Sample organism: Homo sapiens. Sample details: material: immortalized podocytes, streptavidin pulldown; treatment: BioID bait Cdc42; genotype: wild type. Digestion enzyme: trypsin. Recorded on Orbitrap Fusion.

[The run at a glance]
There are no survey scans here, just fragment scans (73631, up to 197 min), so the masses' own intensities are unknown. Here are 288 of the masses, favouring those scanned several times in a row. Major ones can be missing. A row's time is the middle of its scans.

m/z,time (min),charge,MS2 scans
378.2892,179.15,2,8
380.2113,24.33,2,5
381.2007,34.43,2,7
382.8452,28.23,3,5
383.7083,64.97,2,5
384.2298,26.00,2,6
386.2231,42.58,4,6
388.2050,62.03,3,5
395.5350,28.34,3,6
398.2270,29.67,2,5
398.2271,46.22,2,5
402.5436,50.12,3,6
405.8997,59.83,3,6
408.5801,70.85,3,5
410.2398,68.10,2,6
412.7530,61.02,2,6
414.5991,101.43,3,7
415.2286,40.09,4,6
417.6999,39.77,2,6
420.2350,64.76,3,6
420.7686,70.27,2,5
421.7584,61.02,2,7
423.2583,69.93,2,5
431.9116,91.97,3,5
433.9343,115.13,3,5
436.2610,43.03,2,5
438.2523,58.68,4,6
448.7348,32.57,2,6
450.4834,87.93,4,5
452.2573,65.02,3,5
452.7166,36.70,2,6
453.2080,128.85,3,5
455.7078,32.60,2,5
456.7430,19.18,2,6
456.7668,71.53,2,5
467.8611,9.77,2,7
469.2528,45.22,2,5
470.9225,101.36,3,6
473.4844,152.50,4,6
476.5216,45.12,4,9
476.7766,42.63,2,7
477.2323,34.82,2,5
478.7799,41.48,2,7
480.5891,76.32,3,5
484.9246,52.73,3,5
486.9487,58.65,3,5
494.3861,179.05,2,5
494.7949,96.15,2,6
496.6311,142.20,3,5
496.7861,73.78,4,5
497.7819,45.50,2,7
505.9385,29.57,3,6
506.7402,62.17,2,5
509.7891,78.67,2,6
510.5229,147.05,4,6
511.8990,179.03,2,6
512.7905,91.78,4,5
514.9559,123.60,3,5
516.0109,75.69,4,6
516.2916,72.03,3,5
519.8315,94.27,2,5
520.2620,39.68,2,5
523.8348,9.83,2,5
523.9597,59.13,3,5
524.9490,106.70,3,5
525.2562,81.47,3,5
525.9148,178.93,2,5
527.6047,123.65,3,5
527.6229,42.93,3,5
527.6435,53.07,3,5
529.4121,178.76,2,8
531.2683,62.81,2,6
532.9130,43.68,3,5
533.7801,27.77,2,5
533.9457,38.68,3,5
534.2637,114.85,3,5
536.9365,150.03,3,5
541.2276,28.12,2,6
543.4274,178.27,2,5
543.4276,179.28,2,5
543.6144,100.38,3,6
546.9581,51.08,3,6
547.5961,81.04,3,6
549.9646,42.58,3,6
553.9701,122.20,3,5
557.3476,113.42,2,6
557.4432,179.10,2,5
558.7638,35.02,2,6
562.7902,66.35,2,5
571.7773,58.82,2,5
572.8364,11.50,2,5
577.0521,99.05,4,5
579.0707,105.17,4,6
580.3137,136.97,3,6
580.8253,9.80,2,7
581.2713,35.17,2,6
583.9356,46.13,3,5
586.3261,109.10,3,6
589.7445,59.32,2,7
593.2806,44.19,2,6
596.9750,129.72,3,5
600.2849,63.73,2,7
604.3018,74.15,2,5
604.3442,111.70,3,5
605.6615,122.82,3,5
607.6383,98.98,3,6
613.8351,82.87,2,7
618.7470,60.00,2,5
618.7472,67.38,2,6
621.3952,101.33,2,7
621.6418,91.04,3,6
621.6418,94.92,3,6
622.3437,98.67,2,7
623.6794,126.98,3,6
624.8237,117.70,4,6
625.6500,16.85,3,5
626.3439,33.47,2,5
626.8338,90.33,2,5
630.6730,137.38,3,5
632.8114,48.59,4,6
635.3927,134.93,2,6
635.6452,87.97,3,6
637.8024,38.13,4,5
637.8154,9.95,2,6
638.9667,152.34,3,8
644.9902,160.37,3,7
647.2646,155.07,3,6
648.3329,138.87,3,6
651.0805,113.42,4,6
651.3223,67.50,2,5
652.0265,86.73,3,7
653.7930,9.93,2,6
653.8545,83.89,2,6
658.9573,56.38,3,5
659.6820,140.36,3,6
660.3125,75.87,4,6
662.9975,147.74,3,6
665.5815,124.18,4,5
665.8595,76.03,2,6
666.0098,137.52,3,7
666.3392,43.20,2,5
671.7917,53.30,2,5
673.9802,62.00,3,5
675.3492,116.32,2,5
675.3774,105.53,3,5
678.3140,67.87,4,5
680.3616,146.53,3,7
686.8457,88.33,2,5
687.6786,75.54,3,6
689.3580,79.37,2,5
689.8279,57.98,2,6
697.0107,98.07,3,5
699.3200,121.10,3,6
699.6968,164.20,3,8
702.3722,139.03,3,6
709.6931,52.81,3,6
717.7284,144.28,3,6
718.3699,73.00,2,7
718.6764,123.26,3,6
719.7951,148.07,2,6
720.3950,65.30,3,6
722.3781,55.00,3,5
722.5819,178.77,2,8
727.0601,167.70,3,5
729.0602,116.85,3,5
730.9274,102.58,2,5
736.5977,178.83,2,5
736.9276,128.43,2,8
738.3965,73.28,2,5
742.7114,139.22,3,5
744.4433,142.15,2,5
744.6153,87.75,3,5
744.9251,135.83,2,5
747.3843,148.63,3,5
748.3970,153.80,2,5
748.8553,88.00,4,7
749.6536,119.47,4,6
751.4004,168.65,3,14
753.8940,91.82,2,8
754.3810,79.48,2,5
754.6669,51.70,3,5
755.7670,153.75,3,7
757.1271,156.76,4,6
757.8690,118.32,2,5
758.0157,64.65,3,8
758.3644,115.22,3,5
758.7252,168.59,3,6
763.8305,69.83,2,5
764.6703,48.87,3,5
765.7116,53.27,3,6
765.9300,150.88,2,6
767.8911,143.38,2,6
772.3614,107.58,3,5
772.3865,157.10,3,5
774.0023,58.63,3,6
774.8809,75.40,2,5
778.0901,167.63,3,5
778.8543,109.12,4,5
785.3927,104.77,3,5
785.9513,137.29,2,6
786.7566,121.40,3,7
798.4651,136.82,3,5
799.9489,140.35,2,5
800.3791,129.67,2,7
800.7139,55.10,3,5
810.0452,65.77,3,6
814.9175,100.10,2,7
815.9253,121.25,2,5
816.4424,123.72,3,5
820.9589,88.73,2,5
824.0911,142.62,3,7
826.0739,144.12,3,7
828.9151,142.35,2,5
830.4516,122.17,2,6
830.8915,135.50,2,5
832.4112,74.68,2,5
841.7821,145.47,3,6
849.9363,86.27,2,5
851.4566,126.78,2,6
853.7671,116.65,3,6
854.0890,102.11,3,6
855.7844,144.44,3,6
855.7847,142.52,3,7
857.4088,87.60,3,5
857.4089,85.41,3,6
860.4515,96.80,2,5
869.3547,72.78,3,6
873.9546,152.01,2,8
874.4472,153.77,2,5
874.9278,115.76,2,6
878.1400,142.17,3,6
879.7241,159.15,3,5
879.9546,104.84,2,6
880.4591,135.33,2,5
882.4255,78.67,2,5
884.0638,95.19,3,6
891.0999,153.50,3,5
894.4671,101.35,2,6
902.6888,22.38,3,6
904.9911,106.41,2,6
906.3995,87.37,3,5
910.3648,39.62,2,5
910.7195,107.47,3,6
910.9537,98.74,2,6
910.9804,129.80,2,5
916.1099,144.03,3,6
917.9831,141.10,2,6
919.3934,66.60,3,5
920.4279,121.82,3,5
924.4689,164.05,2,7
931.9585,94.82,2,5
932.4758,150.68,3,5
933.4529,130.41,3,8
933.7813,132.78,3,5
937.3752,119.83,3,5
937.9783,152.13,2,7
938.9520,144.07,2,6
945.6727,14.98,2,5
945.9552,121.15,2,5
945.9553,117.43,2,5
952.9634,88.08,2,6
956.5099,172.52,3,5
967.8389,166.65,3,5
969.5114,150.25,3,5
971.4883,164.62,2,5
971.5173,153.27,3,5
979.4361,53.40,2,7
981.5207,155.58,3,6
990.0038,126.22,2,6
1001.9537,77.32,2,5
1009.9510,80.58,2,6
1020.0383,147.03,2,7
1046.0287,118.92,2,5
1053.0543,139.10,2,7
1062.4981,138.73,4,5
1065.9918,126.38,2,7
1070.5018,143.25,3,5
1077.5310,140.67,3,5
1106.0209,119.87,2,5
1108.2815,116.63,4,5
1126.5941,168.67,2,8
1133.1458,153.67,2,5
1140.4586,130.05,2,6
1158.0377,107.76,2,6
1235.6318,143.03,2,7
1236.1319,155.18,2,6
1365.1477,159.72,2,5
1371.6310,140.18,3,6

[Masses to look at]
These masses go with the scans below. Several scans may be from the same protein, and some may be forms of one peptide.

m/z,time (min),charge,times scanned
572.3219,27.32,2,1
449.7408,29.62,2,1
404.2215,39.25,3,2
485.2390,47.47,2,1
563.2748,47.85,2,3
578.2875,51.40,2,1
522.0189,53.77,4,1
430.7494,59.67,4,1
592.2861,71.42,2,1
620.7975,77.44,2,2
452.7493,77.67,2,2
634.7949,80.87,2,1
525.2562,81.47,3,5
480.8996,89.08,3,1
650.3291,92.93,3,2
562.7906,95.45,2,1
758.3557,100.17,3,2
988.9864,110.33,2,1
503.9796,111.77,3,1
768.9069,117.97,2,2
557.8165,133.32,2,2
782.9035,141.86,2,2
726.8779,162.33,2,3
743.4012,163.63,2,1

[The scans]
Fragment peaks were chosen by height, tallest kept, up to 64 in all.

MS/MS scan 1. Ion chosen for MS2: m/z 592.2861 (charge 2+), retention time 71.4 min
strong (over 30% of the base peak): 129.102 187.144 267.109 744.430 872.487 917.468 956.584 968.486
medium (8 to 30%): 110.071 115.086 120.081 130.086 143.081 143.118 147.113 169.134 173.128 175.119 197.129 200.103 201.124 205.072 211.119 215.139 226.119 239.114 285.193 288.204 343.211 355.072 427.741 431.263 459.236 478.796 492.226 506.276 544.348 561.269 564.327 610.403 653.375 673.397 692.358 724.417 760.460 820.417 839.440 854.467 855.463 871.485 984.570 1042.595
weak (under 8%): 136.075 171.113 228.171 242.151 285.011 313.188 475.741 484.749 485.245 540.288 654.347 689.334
Best hit: (+27.99)-THPQWYPAR
ID confidence: 0.65
Alternative assignments: T(+27.99)HPQWYPAR - 0.15
Positional isomers that this scan does not fully resolve.
From: Very-long-chain enoyl-CoA reductase (TECR, Q9NZ01)
Fragment annotation under the best match: 175.119 y1; 343.211 y3; 506.276 y4; 692.358 y5; 820.417 y6; 917.468 y7; 459.236 y7^2; 267.109 b2; 492.226 b4; 239.114 a2; 110.071 Imm-H; 136.075 Imm-Y

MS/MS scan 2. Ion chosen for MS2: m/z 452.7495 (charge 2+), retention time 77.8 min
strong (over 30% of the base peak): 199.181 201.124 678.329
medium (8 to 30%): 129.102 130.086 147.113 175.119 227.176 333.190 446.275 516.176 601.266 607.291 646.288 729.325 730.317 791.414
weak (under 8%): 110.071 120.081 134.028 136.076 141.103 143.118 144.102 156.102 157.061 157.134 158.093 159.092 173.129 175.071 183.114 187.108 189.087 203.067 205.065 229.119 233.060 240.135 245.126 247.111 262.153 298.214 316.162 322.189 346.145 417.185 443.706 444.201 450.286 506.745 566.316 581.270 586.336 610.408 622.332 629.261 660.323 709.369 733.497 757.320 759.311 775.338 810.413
Best hit: LLAC(+58.01)IASR
ID confidence: 0.90
Alternative assignments: nothing close
Fragment annotation: 175.119 y1; 262.153 y2; 333.190 y3; 446.275 y4; 607.291 y5; 678.329 y6; 791.414 y7; 227.176 b2; 298.214 b3; 158.093 y1-NH3; 245.126 y2-NH3; 316.162 y3-NH3; 660.323 y6-H2O; 199.181 a2; 205.065 int(AC(+58.01)-CO); 233.060 int(AC(+58.01)); 346.145 int(LAC(+58.01)); 417.185 int(AC(+58.01)IA)

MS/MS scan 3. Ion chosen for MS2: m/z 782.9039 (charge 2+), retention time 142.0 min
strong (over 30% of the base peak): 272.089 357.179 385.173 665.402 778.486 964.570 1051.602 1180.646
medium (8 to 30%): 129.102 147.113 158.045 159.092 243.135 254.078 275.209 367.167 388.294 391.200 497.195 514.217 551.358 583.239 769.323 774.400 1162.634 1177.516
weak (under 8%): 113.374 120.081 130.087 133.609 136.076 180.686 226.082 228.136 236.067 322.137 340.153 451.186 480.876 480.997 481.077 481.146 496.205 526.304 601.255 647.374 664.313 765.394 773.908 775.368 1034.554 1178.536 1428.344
Best hit: (+27.99)-ENLESWLNYLKK
ID confidence: 0.90
Alternative assignments: nothing close
From: Guanine nucleotide-binding protein-like 3 (GNL3, Q9BVP2)
Fragment annotation: 147.113 y1; 275.209 y2; 388.294 y3; 551.358 y4; 665.402 y5; 778.486 y6; 964.570 y7; 1051.602 y8; 526.304 y8^2; 1180.646 y9; 647.374 y10^2; 158.045 b1; 272.089 b2; 385.173 b3; 514.217 b4; 601.255 b5; 1177.516 b9; 129.102 y1-H2O; 130.087 y1-NH3; 1162.634 y9-H2O; 254.078 b2-H2O; 367.167 b3-H2O; 496.205 b4-H2O; 497.195 b4-NH3; 583.239 b5-H2O; 769.323 b6-H2O; 357.179 a3; 773.908 precursor-H2O^2; 774.400 precursor-NH3^2; 228.136 int(NL); 243.135 int(LE); 391.200 int(LNY); 136.076 Imm-Y; 159.092 Imm-W

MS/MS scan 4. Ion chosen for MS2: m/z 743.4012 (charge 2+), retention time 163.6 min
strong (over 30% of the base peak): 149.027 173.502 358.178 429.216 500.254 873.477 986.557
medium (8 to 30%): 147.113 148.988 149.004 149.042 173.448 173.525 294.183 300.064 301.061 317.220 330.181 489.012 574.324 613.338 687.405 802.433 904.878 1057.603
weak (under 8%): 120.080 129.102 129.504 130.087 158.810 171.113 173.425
Best hit: (-17.03)-QFVAALADLQEAVK
ID confidence: 0.99
Alternative assignments: nothing close
From: Protein TANC1 (TANC1, Q9C0D5)
Fragment annotation: 147.113 y1; 317.220 y3; 574.324 y5; 687.405 y6; 802.433 y7; 873.477 y8; 986.557 y9; 1057.603 y10; 358.178 b3; 429.216 b4; 500.254 b5; 613.338 b6; 129.102 y1-H2O; 130.087 y1-NH3; 330.181 a3; 171.113 int(VA); 120.080 Imm-F

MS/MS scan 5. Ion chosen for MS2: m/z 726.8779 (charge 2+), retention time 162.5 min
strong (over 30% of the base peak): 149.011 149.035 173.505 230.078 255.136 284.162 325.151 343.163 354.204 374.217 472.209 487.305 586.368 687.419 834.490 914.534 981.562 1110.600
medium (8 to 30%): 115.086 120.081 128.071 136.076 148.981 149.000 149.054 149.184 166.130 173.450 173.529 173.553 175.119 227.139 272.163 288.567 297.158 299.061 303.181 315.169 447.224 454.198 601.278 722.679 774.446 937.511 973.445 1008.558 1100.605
Best hit: (+27.99)-NSLEFFTVLAQR
ID confidence: 0.85
Alternative assignments: nothing close
From: Guanine nucleotide-binding protein-like 3 (GNL3, Q9BVP2)
Fragment annotation: 175.119 y1; 303.181 y2; 374.217 y3; 487.305 y4; 586.368 y5; 687.419 y6; 834.490 y7; 981.562 y8; 1110.600 y9; 230.078 b2; 343.163 b3; 472.209 b4; 325.151 b3-H2O; 454.198 b4-H2O; 601.278 b5-H2O; 315.169 a3; 120.081 Imm-F

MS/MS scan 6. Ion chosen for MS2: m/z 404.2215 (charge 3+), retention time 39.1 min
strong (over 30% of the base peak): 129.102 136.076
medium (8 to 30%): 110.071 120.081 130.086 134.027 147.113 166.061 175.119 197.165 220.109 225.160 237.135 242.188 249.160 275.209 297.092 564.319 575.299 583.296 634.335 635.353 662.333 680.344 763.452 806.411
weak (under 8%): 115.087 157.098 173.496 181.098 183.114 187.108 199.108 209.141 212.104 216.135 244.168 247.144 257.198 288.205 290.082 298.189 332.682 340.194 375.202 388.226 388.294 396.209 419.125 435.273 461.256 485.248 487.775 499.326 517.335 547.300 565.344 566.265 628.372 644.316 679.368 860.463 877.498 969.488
Best hit: KLYC(+58.01)QELKK
ID confidence: 0.99
Alternative assignments: nothing close
From: Guanine nucleotide-binding protein-like 3 (GNL3, Q9BVP2)
Fragment annotation: 147.113 y1; 275.209 y2; 388.294 y3; 517.335 y4; 806.411 y6; 969.488 y7; 485.248 y7^2; 242.188 b2; 566.265 b4; 129.102 y1-H2O; 130.086 y1-NH3; 257.198 y2-H2O; 499.326 y4-H2O; 628.372 y5-NH3; 225.160 b2-NH3; 388.226 b3-NH3; 419.125 int(C(+58.01)QE); 136.076 Imm-Y

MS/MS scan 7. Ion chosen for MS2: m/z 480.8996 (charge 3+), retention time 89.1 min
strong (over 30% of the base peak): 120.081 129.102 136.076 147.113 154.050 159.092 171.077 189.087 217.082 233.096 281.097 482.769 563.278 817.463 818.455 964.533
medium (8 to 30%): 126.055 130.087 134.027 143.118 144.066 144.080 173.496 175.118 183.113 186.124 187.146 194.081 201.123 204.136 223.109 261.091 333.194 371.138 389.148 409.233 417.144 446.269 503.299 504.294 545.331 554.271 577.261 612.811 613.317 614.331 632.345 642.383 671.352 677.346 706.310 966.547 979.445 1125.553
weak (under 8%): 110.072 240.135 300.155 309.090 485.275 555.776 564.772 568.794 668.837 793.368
Best hit: SEVC(+58.01)FGKEGLWK
ID confidence: 0.99
Alternative assignments: nothing close
From: Guanine nucleotide-binding protein-like 3 (GNL3, Q9BVP2)
Fragment annotation: 147.113 y1; 333.194 y2; 503.299 y4; 632.345 y5; 817.463 y7; 409.233 y7^2; 964.533 y8; 482.769 y8^2; 1125.553 y9; 563.278 y9^2; 612.811 y10^2; 217.082 b2; 129.102 y1-H2O; 130.087 y1-NH3; 614.331 y5-H2O; 554.271 y9-H2O^2; 189.087 a2; 186.124 int(GK); 233.096 int(VC(+58.01)-CO); 261.091 int(VC(+58.01)); 281.097 int(C(+58.01)F-CO); 300.155 int(EGL); 309.090 int(C(+58.01)F); 120.081 Imm-F; 159.092 Imm-W; 613.317 y10^2 iso1

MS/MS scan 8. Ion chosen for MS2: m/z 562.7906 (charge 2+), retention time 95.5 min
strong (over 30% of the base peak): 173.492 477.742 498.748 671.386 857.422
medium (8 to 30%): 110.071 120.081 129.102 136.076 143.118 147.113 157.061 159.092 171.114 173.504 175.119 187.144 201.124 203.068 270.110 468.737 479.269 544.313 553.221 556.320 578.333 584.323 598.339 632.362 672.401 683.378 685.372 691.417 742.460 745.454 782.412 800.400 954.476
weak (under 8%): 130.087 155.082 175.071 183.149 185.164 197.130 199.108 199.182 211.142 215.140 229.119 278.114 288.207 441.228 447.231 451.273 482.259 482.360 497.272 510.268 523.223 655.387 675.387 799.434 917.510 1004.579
Best hit: GLPGDSFYIR
ID confidence: 0.99
Alternative assignments: nothing close
From: Disks large homolog 5 (DLG5, Q8TDM6)
Fragment annotation: 175.119 y1; 288.207 y2; 451.273 y3; 598.339 y4; 685.372 y5; 800.400 y6; 857.422 y7; 954.476 y8; 477.742 y8^2; 171.114 b2; 468.737 y8-H2O^2; 143.118 a2; 270.110 int(PGD); 120.081 Imm-F; 136.076 Imm-Y

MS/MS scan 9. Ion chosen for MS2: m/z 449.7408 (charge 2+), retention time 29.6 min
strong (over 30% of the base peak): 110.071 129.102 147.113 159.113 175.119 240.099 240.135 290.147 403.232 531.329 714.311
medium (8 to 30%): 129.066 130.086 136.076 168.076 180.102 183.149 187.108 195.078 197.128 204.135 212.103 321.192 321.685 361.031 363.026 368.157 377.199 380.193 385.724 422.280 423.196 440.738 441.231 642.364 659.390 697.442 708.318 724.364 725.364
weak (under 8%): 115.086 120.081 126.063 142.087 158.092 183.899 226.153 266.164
Best hit: (-17.03)-QQQKLDR
ID confidence: 0.99
Alternative assignments: nothing close
From: Guanine nucleotide-binding protein-like 3 (GNL3, Q9BVP2)
Fragment annotation: 175.119 y1; 290.147 y2; 403.232 y3; 531.329 y4; 266.164 y4^2; 659.390 y5; 240.099 b2; 368.157 b3; 724.364 b6; 158.092 y1-NH3; 642.364 y5-NH3; 321.192 y5-H2O^2; 321.685 y5-NH3^2; 212.103 a2; 440.738 precursor-H2O^2; 441.231 precursor-NH3^2

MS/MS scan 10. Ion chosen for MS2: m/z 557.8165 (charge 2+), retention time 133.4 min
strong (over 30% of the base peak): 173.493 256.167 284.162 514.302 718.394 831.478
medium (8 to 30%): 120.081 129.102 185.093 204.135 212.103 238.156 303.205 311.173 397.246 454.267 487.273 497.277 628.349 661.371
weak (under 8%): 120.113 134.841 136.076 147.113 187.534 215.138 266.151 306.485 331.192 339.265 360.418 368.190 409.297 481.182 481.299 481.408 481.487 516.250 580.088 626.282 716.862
Best hit: (+27.99)-VGVIGFPNVGK
ID confidence: 0.90
Alternative assignments: nothing close
From: Guanine nucleotide-binding protein-like 3 (GNL3, Q9BVP2)
Fragment annotation: 147.113 y1; 204.135 y2; 303.205 y3; 514.302 y5; 661.371 y6; 331.192 y6^2; 718.394 y7; 831.478 y8; 185.093 b2; 284.162 b3; 397.246 b4; 454.267 b5; 129.102 y1-H2O; 497.277 y5-NH3; 266.151 b3-H2O; 256.167 a3; 212.103 int(PN); 311.173 int(PNV); 120.081 Imm-F

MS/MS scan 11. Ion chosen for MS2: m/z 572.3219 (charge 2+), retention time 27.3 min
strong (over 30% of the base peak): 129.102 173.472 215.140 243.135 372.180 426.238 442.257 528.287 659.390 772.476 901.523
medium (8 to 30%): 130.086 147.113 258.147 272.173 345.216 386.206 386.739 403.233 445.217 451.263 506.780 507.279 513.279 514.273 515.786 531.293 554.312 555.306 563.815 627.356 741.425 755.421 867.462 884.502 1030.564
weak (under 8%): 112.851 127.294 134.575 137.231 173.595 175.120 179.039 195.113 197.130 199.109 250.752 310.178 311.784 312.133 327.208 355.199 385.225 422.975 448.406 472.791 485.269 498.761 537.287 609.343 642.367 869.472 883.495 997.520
Best hit: LEELKQQQK
ID confidence: 0.99
Alternative assignments: nothing close
From: Guanine nucleotide-binding protein-like 3 (GNL3, Q9BVP2)
Fragment annotation: 147.113 y1; 403.233 y3; 531.293 y4; 659.390 y5; 772.476 y6; 386.739 y6^2; 901.523 y7; 451.263 y7^2; 1030.564 y8; 515.786 y8^2; 243.135 b2; 372.180 b3; 485.269 b4; 741.425 b6; 869.472 b7; 997.520 b8; 129.102 y1-H2O; 130.086 y1-NH3; 258.147 y2-NH3; 385.225 y3-H2O; 386.206 y3-NH3; 513.279 y4-H2O; 514.273 y4-NH3; 642.367 y5-NH3; 883.495 y7-H2O; 884.502 y7-NH3; 442.257 y7-H2O^2; 506.780 y8-H2O^2; 507.279 y8-NH3^2; 426.238 b7-H2O^2; 215.140 a2; 563.815 precursor-NH3^2

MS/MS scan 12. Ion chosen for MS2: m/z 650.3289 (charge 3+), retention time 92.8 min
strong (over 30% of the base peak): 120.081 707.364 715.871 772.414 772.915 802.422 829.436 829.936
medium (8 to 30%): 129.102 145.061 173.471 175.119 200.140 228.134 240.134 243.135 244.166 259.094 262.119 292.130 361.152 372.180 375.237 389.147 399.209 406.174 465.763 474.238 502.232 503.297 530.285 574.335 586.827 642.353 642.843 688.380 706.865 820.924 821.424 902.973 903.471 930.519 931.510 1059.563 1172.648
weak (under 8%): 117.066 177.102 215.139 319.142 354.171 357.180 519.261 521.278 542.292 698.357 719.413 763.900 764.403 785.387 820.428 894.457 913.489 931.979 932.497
Best hit: SGFNLEELEKNNAQSIR
ID confidence: 0.99
Alternative assignments: nothing close
From: Guanine nucleotide-binding protein-like 3 (GNL3, Q9BVP2)
Fragment annotation: 175.119 y1; 375.237 y3; 503.297 y4; 574.335 y5; 688.380 y6; 802.422 y7; 930.519 y8; 465.763 y8^2; 1059.563 y9; 530.285 y9^2; 1172.648 y10; 586.827 y10^2; 715.871 y12^2; 772.414 y13^2; 829.436 y14^2; 902.973 y15^2; 145.061 b2; 292.130 b3; 406.174 b4; 519.261 b5; 913.489 y8-NH3; 521.278 y9-H2O^2; 706.865 y12-H2O^2; 707.364 y12-NH3^2; 763.900 y13-NH3^2; 820.428 y14-H2O^2; 820.924 y14-NH3^2; 894.457 y15-NH3^2; 389.147 b4-NH3; 502.232 b5-NH3; 117.066 a2; 200.140 int(NL-CO); 215.139 int(LE-CO); 228.134 int(NL); 243.135 int(LE); 259.094 int(EE); 262.119 int(FN); 319.142 int(GFN); 354.171 int(LEE-H2O); 357.180 int(NLE); 372.180 int(LEE); 120.081 Imm-F; 764.403 y13-NH3^2 iso1; 772.915 y13^2 iso1; 821.424 y14-NH3^2 iso1; 829.936 y14^2 iso1; 903.471 y15^2 iso1

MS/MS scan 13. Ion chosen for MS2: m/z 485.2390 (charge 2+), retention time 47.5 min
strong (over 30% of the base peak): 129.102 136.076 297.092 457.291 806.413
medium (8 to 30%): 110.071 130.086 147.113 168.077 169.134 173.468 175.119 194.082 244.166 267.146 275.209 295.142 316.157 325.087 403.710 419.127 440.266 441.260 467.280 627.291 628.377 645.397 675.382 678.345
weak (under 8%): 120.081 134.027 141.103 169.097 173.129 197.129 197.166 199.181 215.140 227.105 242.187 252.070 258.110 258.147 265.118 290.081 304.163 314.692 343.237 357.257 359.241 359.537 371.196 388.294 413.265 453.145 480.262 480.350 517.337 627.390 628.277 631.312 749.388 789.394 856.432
Against scan 6, this peptide measures about 241.18 Da lighter. The peaks in common include that scan's y1, y2, y3, y4 and y6. Shifted by that mass: scan 6's b4 to 325.087 (b2 here).
Best hit: YC(+58.01)QELKK
ID confidence: 0.99
Alternative assignments: nothing close
From: Guanine nucleotide-binding protein-like 3 (GNL3, Q9BVP2)
Fragment annotation: 147.113 y1; 275.209 y2; 388.294 y3; 517.337 y4; 645.397 y5; 806.413 y6; 403.710 y6^2; 325.087 b2; 453.145 b3; 129.102 y1-H2O; 130.086 y1-NH3; 627.390 y5-H2O; 314.692 y5-NH3^2; 297.092 a2; 242.187 int(LK); 258.110 int(QE); 290.081 int(C(+58.01)Q); 371.196 int(QEL); 419.127 int(C(+58.01)QE); 136.076 Imm-Y

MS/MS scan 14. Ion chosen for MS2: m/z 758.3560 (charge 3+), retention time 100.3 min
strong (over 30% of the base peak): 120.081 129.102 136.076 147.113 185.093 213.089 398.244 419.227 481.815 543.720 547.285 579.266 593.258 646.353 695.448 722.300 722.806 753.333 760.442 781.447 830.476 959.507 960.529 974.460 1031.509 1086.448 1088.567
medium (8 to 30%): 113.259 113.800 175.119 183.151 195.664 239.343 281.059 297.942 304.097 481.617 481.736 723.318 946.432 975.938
Best hit: DPLGC(+58.01)RC(+58.01)PQVEEAIVQSGQK
ID confidence: 0.99
Alternative assignments: nothing close
From: Guanine nucleotide-binding protein-like 3 (GNL3, Q9BVP2)
Fragment annotation: 147.113 y1; 419.227 y4; 547.285 y5; 646.353 y6; 830.476 y8; 1088.567 y10; 974.460 y17^2; 213.089 b2; 1086.448 b9; 543.720 b9^2; 593.258 b10^2; 722.300 b12^2; 129.102 y1-H2O; 185.093 a2; 722.806 b12^2 iso1

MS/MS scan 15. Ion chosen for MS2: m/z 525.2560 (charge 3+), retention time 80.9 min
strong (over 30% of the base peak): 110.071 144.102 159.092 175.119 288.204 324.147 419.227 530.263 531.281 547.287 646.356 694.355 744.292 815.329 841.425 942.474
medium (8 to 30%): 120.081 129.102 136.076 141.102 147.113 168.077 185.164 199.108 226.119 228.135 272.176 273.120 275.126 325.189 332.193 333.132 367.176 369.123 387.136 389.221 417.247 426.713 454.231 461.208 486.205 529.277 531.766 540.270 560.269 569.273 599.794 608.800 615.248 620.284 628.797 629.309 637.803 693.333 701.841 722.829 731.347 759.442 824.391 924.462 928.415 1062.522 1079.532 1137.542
Against scan 14, this peptide measures about 699.30 Da lighter. Shared peaks include that scan's y1, y4, y5 and y6.
Best hit: C(+58.01)PQVEEAIVQSGQK
ID confidence: 0.99
Alternative assignments: nothing close
From: Guanine nucleotide-binding protein-like 3 (GNL3, Q9BVP2)
Fragment annotation: 147.113 y1; 332.193 y3; 419.227 y4; 547.287 y5; 646.356 y6; 759.442 y7; 387.136 b3; 486.205 b4; 615.248 b5; 744.292 b6; 815.329 b7; 928.415 b8; 129.102 y1-H2O; 529.277 y5-H2O; 530.263 y5-NH3; 369.123 b3-H2O; 273.120 int(QSG); 325.189 int(PQV); 454.231 int(PQVE)

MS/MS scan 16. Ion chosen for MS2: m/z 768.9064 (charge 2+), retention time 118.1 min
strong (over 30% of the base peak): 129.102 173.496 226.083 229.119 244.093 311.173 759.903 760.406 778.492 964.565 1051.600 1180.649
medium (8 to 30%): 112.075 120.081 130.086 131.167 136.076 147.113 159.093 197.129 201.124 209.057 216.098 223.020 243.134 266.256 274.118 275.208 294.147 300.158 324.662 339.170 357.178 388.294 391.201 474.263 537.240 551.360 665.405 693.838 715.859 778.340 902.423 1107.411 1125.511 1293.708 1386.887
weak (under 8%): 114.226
Compared with scan 3, the neutral mass is about 28.00 Da lighter. The peaks in common include that scan's y2, y3, y4, y5, y6, y7, y8 and y9. Shifted by that mass: that scan's b2 to 244.093, b3 to 357.178.
Best hit: ENLESWLNYLKK
ID confidence: 0.99
Alternative assignments: nothing close
From: Guanine nucleotide-binding protein-like 3 (GNL3, Q9BVP2)
Fragment annotation: 147.113 y1; 275.208 y2; 388.294 y3; 551.360 y4; 665.405 y5; 778.492 y6; 964.565 y7; 1051.600 y8; 1180.649 y9; 1293.708 y10; 244.093 b2; 357.178 b3; 129.102 y1-H2O; 130.086 y1-NH3; 474.263 y7-NH3^2; 226.083 b2-H2O; 339.170 b3-H2O; 216.098 a2; 759.903 precursor-H2O^2; 760.406 precursor-NH3^2; 243.134 int(LE); 274.118 int(SW); 391.201 int(LNY); 136.076 Imm-Y; 159.093 Imm-W

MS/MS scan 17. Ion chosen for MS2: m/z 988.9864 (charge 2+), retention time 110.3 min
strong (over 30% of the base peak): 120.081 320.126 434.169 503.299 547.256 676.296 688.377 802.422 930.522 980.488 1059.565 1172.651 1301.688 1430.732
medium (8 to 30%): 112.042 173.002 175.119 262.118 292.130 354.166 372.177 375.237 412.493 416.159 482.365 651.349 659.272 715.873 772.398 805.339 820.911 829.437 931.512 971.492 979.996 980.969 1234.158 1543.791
Relative to scan 12, the neutral mass is about 27.99 Da heavier. The peaks in common include scan 12's y4, y6, y7, y8, y9, y10, y12^2 and y14^2. Moved by the same mass: scan 12's b3 to 320.126, b4 to 434.169, b5 to 547.256.
Best hit: (+27.99)-SGFNLEELEKNNAQSIR
ID confidence: 0.85
Alternative assignments: nothing close
From: Guanine nucleotide-binding protein-like 3 (GNL3, Q9BVP2)
Fragment annotation: 175.119 y1; 375.237 y3; 503.299 y4; 688.377 y6; 802.422 y7; 930.522 y8; 1059.565 y9; 1172.651 y10; 1301.688 y11; 651.349 y11^2; 1430.732 y12; 715.873 y12^2; 1543.791 y13; 829.437 y14^2; 320.126 b3; 434.169 b4; 547.256 b5; 676.296 b6; 805.339 b7; 820.911 y14-NH3^2; 416.159 b4-H2O; 659.272 b6-NH3; 292.130 a3; 979.996 precursor-H2O^2; 980.488 precursor-NH3^2; 354.166 int(LEE-H2O); 372.177 int(LEE); 120.081 Imm-F

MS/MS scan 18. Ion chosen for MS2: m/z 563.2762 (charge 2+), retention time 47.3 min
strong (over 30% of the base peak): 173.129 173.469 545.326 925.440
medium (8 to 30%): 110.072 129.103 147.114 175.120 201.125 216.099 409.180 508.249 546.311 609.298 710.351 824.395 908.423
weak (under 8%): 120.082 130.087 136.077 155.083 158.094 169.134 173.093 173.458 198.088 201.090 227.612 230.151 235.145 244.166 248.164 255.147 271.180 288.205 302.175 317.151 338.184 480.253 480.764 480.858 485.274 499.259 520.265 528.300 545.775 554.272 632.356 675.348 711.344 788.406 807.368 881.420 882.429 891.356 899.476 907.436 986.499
Best hit: SITNTTVC(+58.01)TK
ID confidence: 0.99
Alternative assignments: nothing close
From: Splicing factor 1 (SF1, Q15637)
Fragment annotation: 147.114 y1; 248.164 y2; 409.180 y3; 508.249 y4; 609.298 y5; 710.351 y6; 824.395 y7; 925.440 y8; 201.125 b2; 302.175 b3; 129.103 y1-H2O; 130.087 y1-NH3; 230.151 y2-H2O; 807.368 y7-NH3; 907.436 y8-H2O; 499.259 b5-H2O; 173.129 a2; 554.272 precursor-H2O^2; 198.088 int(TN-H2O); 216.099 int(TN); 317.151 int(TNT)

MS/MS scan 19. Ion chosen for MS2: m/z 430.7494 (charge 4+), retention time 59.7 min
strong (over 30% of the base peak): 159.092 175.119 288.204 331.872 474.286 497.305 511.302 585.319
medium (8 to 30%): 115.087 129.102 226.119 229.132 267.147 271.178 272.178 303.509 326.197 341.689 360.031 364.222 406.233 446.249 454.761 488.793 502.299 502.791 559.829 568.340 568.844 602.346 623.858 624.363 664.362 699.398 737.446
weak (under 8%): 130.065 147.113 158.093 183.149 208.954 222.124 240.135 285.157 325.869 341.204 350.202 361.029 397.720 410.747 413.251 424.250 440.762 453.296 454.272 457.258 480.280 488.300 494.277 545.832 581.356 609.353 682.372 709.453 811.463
Best hit: (+27.99)-KQKQNRPIPQWIR
ID confidence: 0.85
Alternative assignments: nothing close
From: Putative ribosomal protein eL39-like 5 (RPL39P5, Q59GN2) (or a close relative)
Fragment annotation: 175.119 y1; 288.204 y2; 474.286 y3; 602.346 y4; 699.398 y5; 350.202 y5^2; 285.157 b2; 413.251 b3; 811.463 b6; 406.233 b6^2; 454.761 b7^2; 303.509 b7^3; 511.302 b8^2; 341.204 b8^3; 559.829 b9^2; 623.858 b10^2; 158.093 y1-NH3; 271.178 y2-NH3; 457.258 y3-NH3; 229.132 y3-NH3^2; 585.319 y4-NH3; 682.372 y5-NH3; 341.689 y5-NH3^2; 267.147 b2-H2O; 397.720 b6-NH3^2; 446.249 b7-NH3^2; 502.299 b8-H2O^2; 502.791 b8-NH3^2; 129.102 a1; 226.119 int(PQ); 159.092 Imm-W; 624.363 b10^2 iso1

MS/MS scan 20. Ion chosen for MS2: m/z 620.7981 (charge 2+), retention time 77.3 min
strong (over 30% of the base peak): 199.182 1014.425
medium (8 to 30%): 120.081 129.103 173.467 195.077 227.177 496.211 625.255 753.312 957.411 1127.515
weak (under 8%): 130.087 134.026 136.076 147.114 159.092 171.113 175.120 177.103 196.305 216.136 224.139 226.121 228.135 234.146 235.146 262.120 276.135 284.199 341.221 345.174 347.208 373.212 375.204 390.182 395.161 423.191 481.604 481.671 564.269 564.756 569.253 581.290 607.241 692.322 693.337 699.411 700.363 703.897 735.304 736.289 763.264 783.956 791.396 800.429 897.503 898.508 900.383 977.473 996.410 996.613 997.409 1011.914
Best hit: LLGGFQETC(+58.01)SK
ID confidence: 0.99
Alternative assignments: nothing close
From: Guanine nucleotide-binding protein-like 3 (GNL3, Q9BVP2)
Fragment annotation: 147.114 y1; 234.146 y2; 395.161 y3; 496.211 y4; 625.255 y5; 753.312 y6; 900.383 y7; 957.411 y8; 1014.425 y9; 1127.515 y10; 227.177 b2; 284.199 b3; 341.221 b4; 129.103 y1-H2O; 130.087 y1-NH3; 216.136 y2-H2O; 607.241 y5-H2O; 735.304 y6-H2O; 736.289 y6-NH3; 996.410 y9-H2O; 997.409 y9-NH3; 199.182 a2; 171.113 int(LG); 228.135 int(LGG); 262.120 int(GGF); 276.135 int(FQ); 375.204 int(LGGF); 390.182 int(GGFQ); 120.081 Imm-F

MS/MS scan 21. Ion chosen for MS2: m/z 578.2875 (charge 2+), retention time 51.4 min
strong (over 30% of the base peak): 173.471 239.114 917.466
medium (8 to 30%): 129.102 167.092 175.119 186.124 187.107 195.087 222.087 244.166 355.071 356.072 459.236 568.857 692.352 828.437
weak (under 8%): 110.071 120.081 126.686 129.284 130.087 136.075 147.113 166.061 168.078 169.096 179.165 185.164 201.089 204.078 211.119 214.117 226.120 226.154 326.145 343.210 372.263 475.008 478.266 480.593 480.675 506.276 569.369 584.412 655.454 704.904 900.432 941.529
Best hit: THPQWYPAR
ID confidence: 0.98
Alternative assignments: nothing close
From: Very-long-chain enoyl-CoA reductase (TECR, Q9NZ01)
Fragment annotation: 175.119 y1; 343.210 y3; 506.276 y4; 692.352 y5; 917.466 y7; 459.236 y7^2; 239.114 b2; 900.432 y7-NH3; 211.119 a2; 169.096 int(PA); 226.120 int(PQ); 110.071 Imm-H; 136.075 Imm-Y

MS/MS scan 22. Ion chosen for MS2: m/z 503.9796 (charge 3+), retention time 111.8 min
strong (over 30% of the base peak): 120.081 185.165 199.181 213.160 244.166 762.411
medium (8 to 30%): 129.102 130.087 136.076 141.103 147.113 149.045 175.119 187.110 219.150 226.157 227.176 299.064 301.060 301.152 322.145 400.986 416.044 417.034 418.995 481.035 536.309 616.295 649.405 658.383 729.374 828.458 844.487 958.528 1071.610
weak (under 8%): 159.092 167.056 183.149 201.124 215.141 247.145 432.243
Best hit: LVLILNK(+58.01)SDLVPK
ID confidence: 0.75
Alternative assignments: nothing close
From: Guanine nucleotide-binding protein-like 3 (GNL3, Q9BVP2), if the peptide is right
Fragment annotation: 147.113 y1; 244.166 y2; 658.383 y6; 844.487 y7; 958.528 y8; 1071.610 y9; 536.309 y9^2; 649.405 y11^2; 213.160 b2; 129.102 y1-H2O; 130.087 y1-NH3; 226.157 y2-H2O; 185.165 a2; 199.181 int(LI-CO); 227.176 int(LI); 301.152 int(NK(+58.01))

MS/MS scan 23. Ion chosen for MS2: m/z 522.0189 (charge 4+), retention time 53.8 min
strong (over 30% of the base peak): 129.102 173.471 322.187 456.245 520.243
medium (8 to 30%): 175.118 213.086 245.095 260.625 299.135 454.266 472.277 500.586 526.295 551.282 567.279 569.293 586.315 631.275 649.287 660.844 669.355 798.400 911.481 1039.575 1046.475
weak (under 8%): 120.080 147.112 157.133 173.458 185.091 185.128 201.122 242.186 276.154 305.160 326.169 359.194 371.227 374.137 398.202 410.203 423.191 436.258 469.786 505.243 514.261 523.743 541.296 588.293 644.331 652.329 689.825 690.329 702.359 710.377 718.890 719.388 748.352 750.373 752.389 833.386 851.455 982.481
Best hit: KLETNPDIKPSNVEPM(+15.99)EK
ID confidence: 0.99
Alternative assignments: nothing close
From: Guanine nucleotide-binding protein-like 3 (GNL3, Q9BVP2)
Fragment annotation: 147.112 y1; 276.154 y2; 423.191 y3; 520.243 y4; 260.625 y4^2; 649.287 y5; 748.352 y6; 1046.475 y9; 523.743 y9^2; 644.331 y11^2; 750.373 y13^2; 500.586 y13^3; 242.186 b2; 371.227 b3; 472.277 b4; 586.315 b5; 798.400 b7; 911.481 b8; 456.245 b8^2; 1039.575 b9; 669.355 b12^2; 718.890 b13^2; 129.102 y1-H2O; 359.194 y3-CH4SO; 631.275 y5-H2O; 982.481 y9-CH4SO; 454.266 b4-H2O; 569.293 b5-NH3; 660.844 b12-NH3^2; 710.377 b13-NH3^2; 185.091 int(PS); 213.086 int(PD); 245.095 int(PM(+15.99)); 299.135 int(PSN); 326.169 int(PDI); 374.137 int(EPM(+15.99)); 398.202 int(PSNV); 719.388 b13^2 iso1

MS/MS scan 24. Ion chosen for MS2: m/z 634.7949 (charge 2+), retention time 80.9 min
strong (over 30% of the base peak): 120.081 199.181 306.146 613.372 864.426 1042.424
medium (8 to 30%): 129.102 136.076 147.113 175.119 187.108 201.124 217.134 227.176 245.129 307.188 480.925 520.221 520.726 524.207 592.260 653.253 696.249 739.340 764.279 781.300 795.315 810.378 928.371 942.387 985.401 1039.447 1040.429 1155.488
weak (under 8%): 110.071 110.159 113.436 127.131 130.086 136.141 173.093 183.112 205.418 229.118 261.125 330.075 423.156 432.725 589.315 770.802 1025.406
Against scan 20, this peptide measures about 27.99 Da heavier. Shared peaks include scan 20's b2 and y1. Moved by the same mass: scan 20's y3 to 423.156, y4 to 524.207, y5 to 653.253, y6 to 781.300, y7 to 928.371.
Best hit: LLGGFQETC(+58.01)S(+27.99)K
ID confidence: 0.90
Alternative assignments: nothing close
From: Guanine nucleotide-binding protein-like 3 (GNL3, Q9BVP2)
Fragment annotation: 147.113 y1; 423.156 y3; 524.207 y4; 653.253 y5; 781.300 y6; 928.371 y7; 985.401 y8; 1042.424 y9; 1155.488 y10; 227.176 b2; 129.102 y1-H2O; 130.086 y1-NH3; 764.279 y6-NH3; 1025.406 y9-NH3; 199.181 a2; 120.081 Imm-F

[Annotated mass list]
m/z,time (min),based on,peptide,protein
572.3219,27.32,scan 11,LEELKQQQK,GNL3
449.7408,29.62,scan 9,(-17.03)-QQQKLDR,GNL3
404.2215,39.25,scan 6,KLYC(+58.01)QELKK,GNL3
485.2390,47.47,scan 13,YC(+58.01)QELKK,GNL3
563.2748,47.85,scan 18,SITNTTVC(+58.01)TK,SF1
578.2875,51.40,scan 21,THPQWYPAR,TECR
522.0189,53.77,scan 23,KLETNPDIKPSNVEPM(+15.99)EK,GNL3
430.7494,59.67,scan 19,(+27.99)-KQKQNRPIPQWIR,RPL39P5 (or a close relative)
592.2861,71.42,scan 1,(+27.99)-THPQWYPAR (site uncertain),TECR
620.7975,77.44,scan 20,LLGGFQETC(+58.01)SK,GNL3
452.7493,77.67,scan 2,LLAC(+58.01)IASR,-
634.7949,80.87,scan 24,LLGGFQETC(+58.01)S(+27.99)K,GNL3
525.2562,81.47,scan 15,C(+58.01)PQVEEAIVQSGQK,GNL3
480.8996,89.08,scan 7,SEVC(+58.01)FGKEGLWK,GNL3
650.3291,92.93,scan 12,SGFNLEELEKNNAQSIR,GNL3
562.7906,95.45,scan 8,GLPGDSFYIR,DLG5
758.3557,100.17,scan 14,DPLGC(+58.01)RC(+58.01)PQVEEAIVQSGQK,GNL3
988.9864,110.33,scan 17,(+27.99)-SGFNLEELEKNNAQSIR,GNL3
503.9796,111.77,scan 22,LVLILNK(+58.01)SDLVPK (uncertain),"GNL3, if the peptide is right"
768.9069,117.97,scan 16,ENLESWLNYLKK,GNL3
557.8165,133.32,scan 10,(+27.99)-VGVIGFPNVGK,GNL3
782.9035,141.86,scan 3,(+27.99)-ENLESWLNYLKK,GNL3
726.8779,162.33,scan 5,(+27.99)-NSLEFFTVLAQR,GNL3
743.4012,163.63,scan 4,(-17.03)-QFVAALADLQEAVK,TANC1

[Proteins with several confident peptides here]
- Scans 3, 5, 6, 7, 9, 10, 11, 12, 13, 14, 15, 16, 17, 20, 23 and 24: 13 peptides of Guanine nucleotide-binding protein-like 3 (GNL3, Q9BVP2). These scans cover residues 71-82, 91-108, 128-136, 152-171, 186-197, 231-253, 257-267, 360-371 and 425-441 of its 549 residues. Scan 22 may belong here too.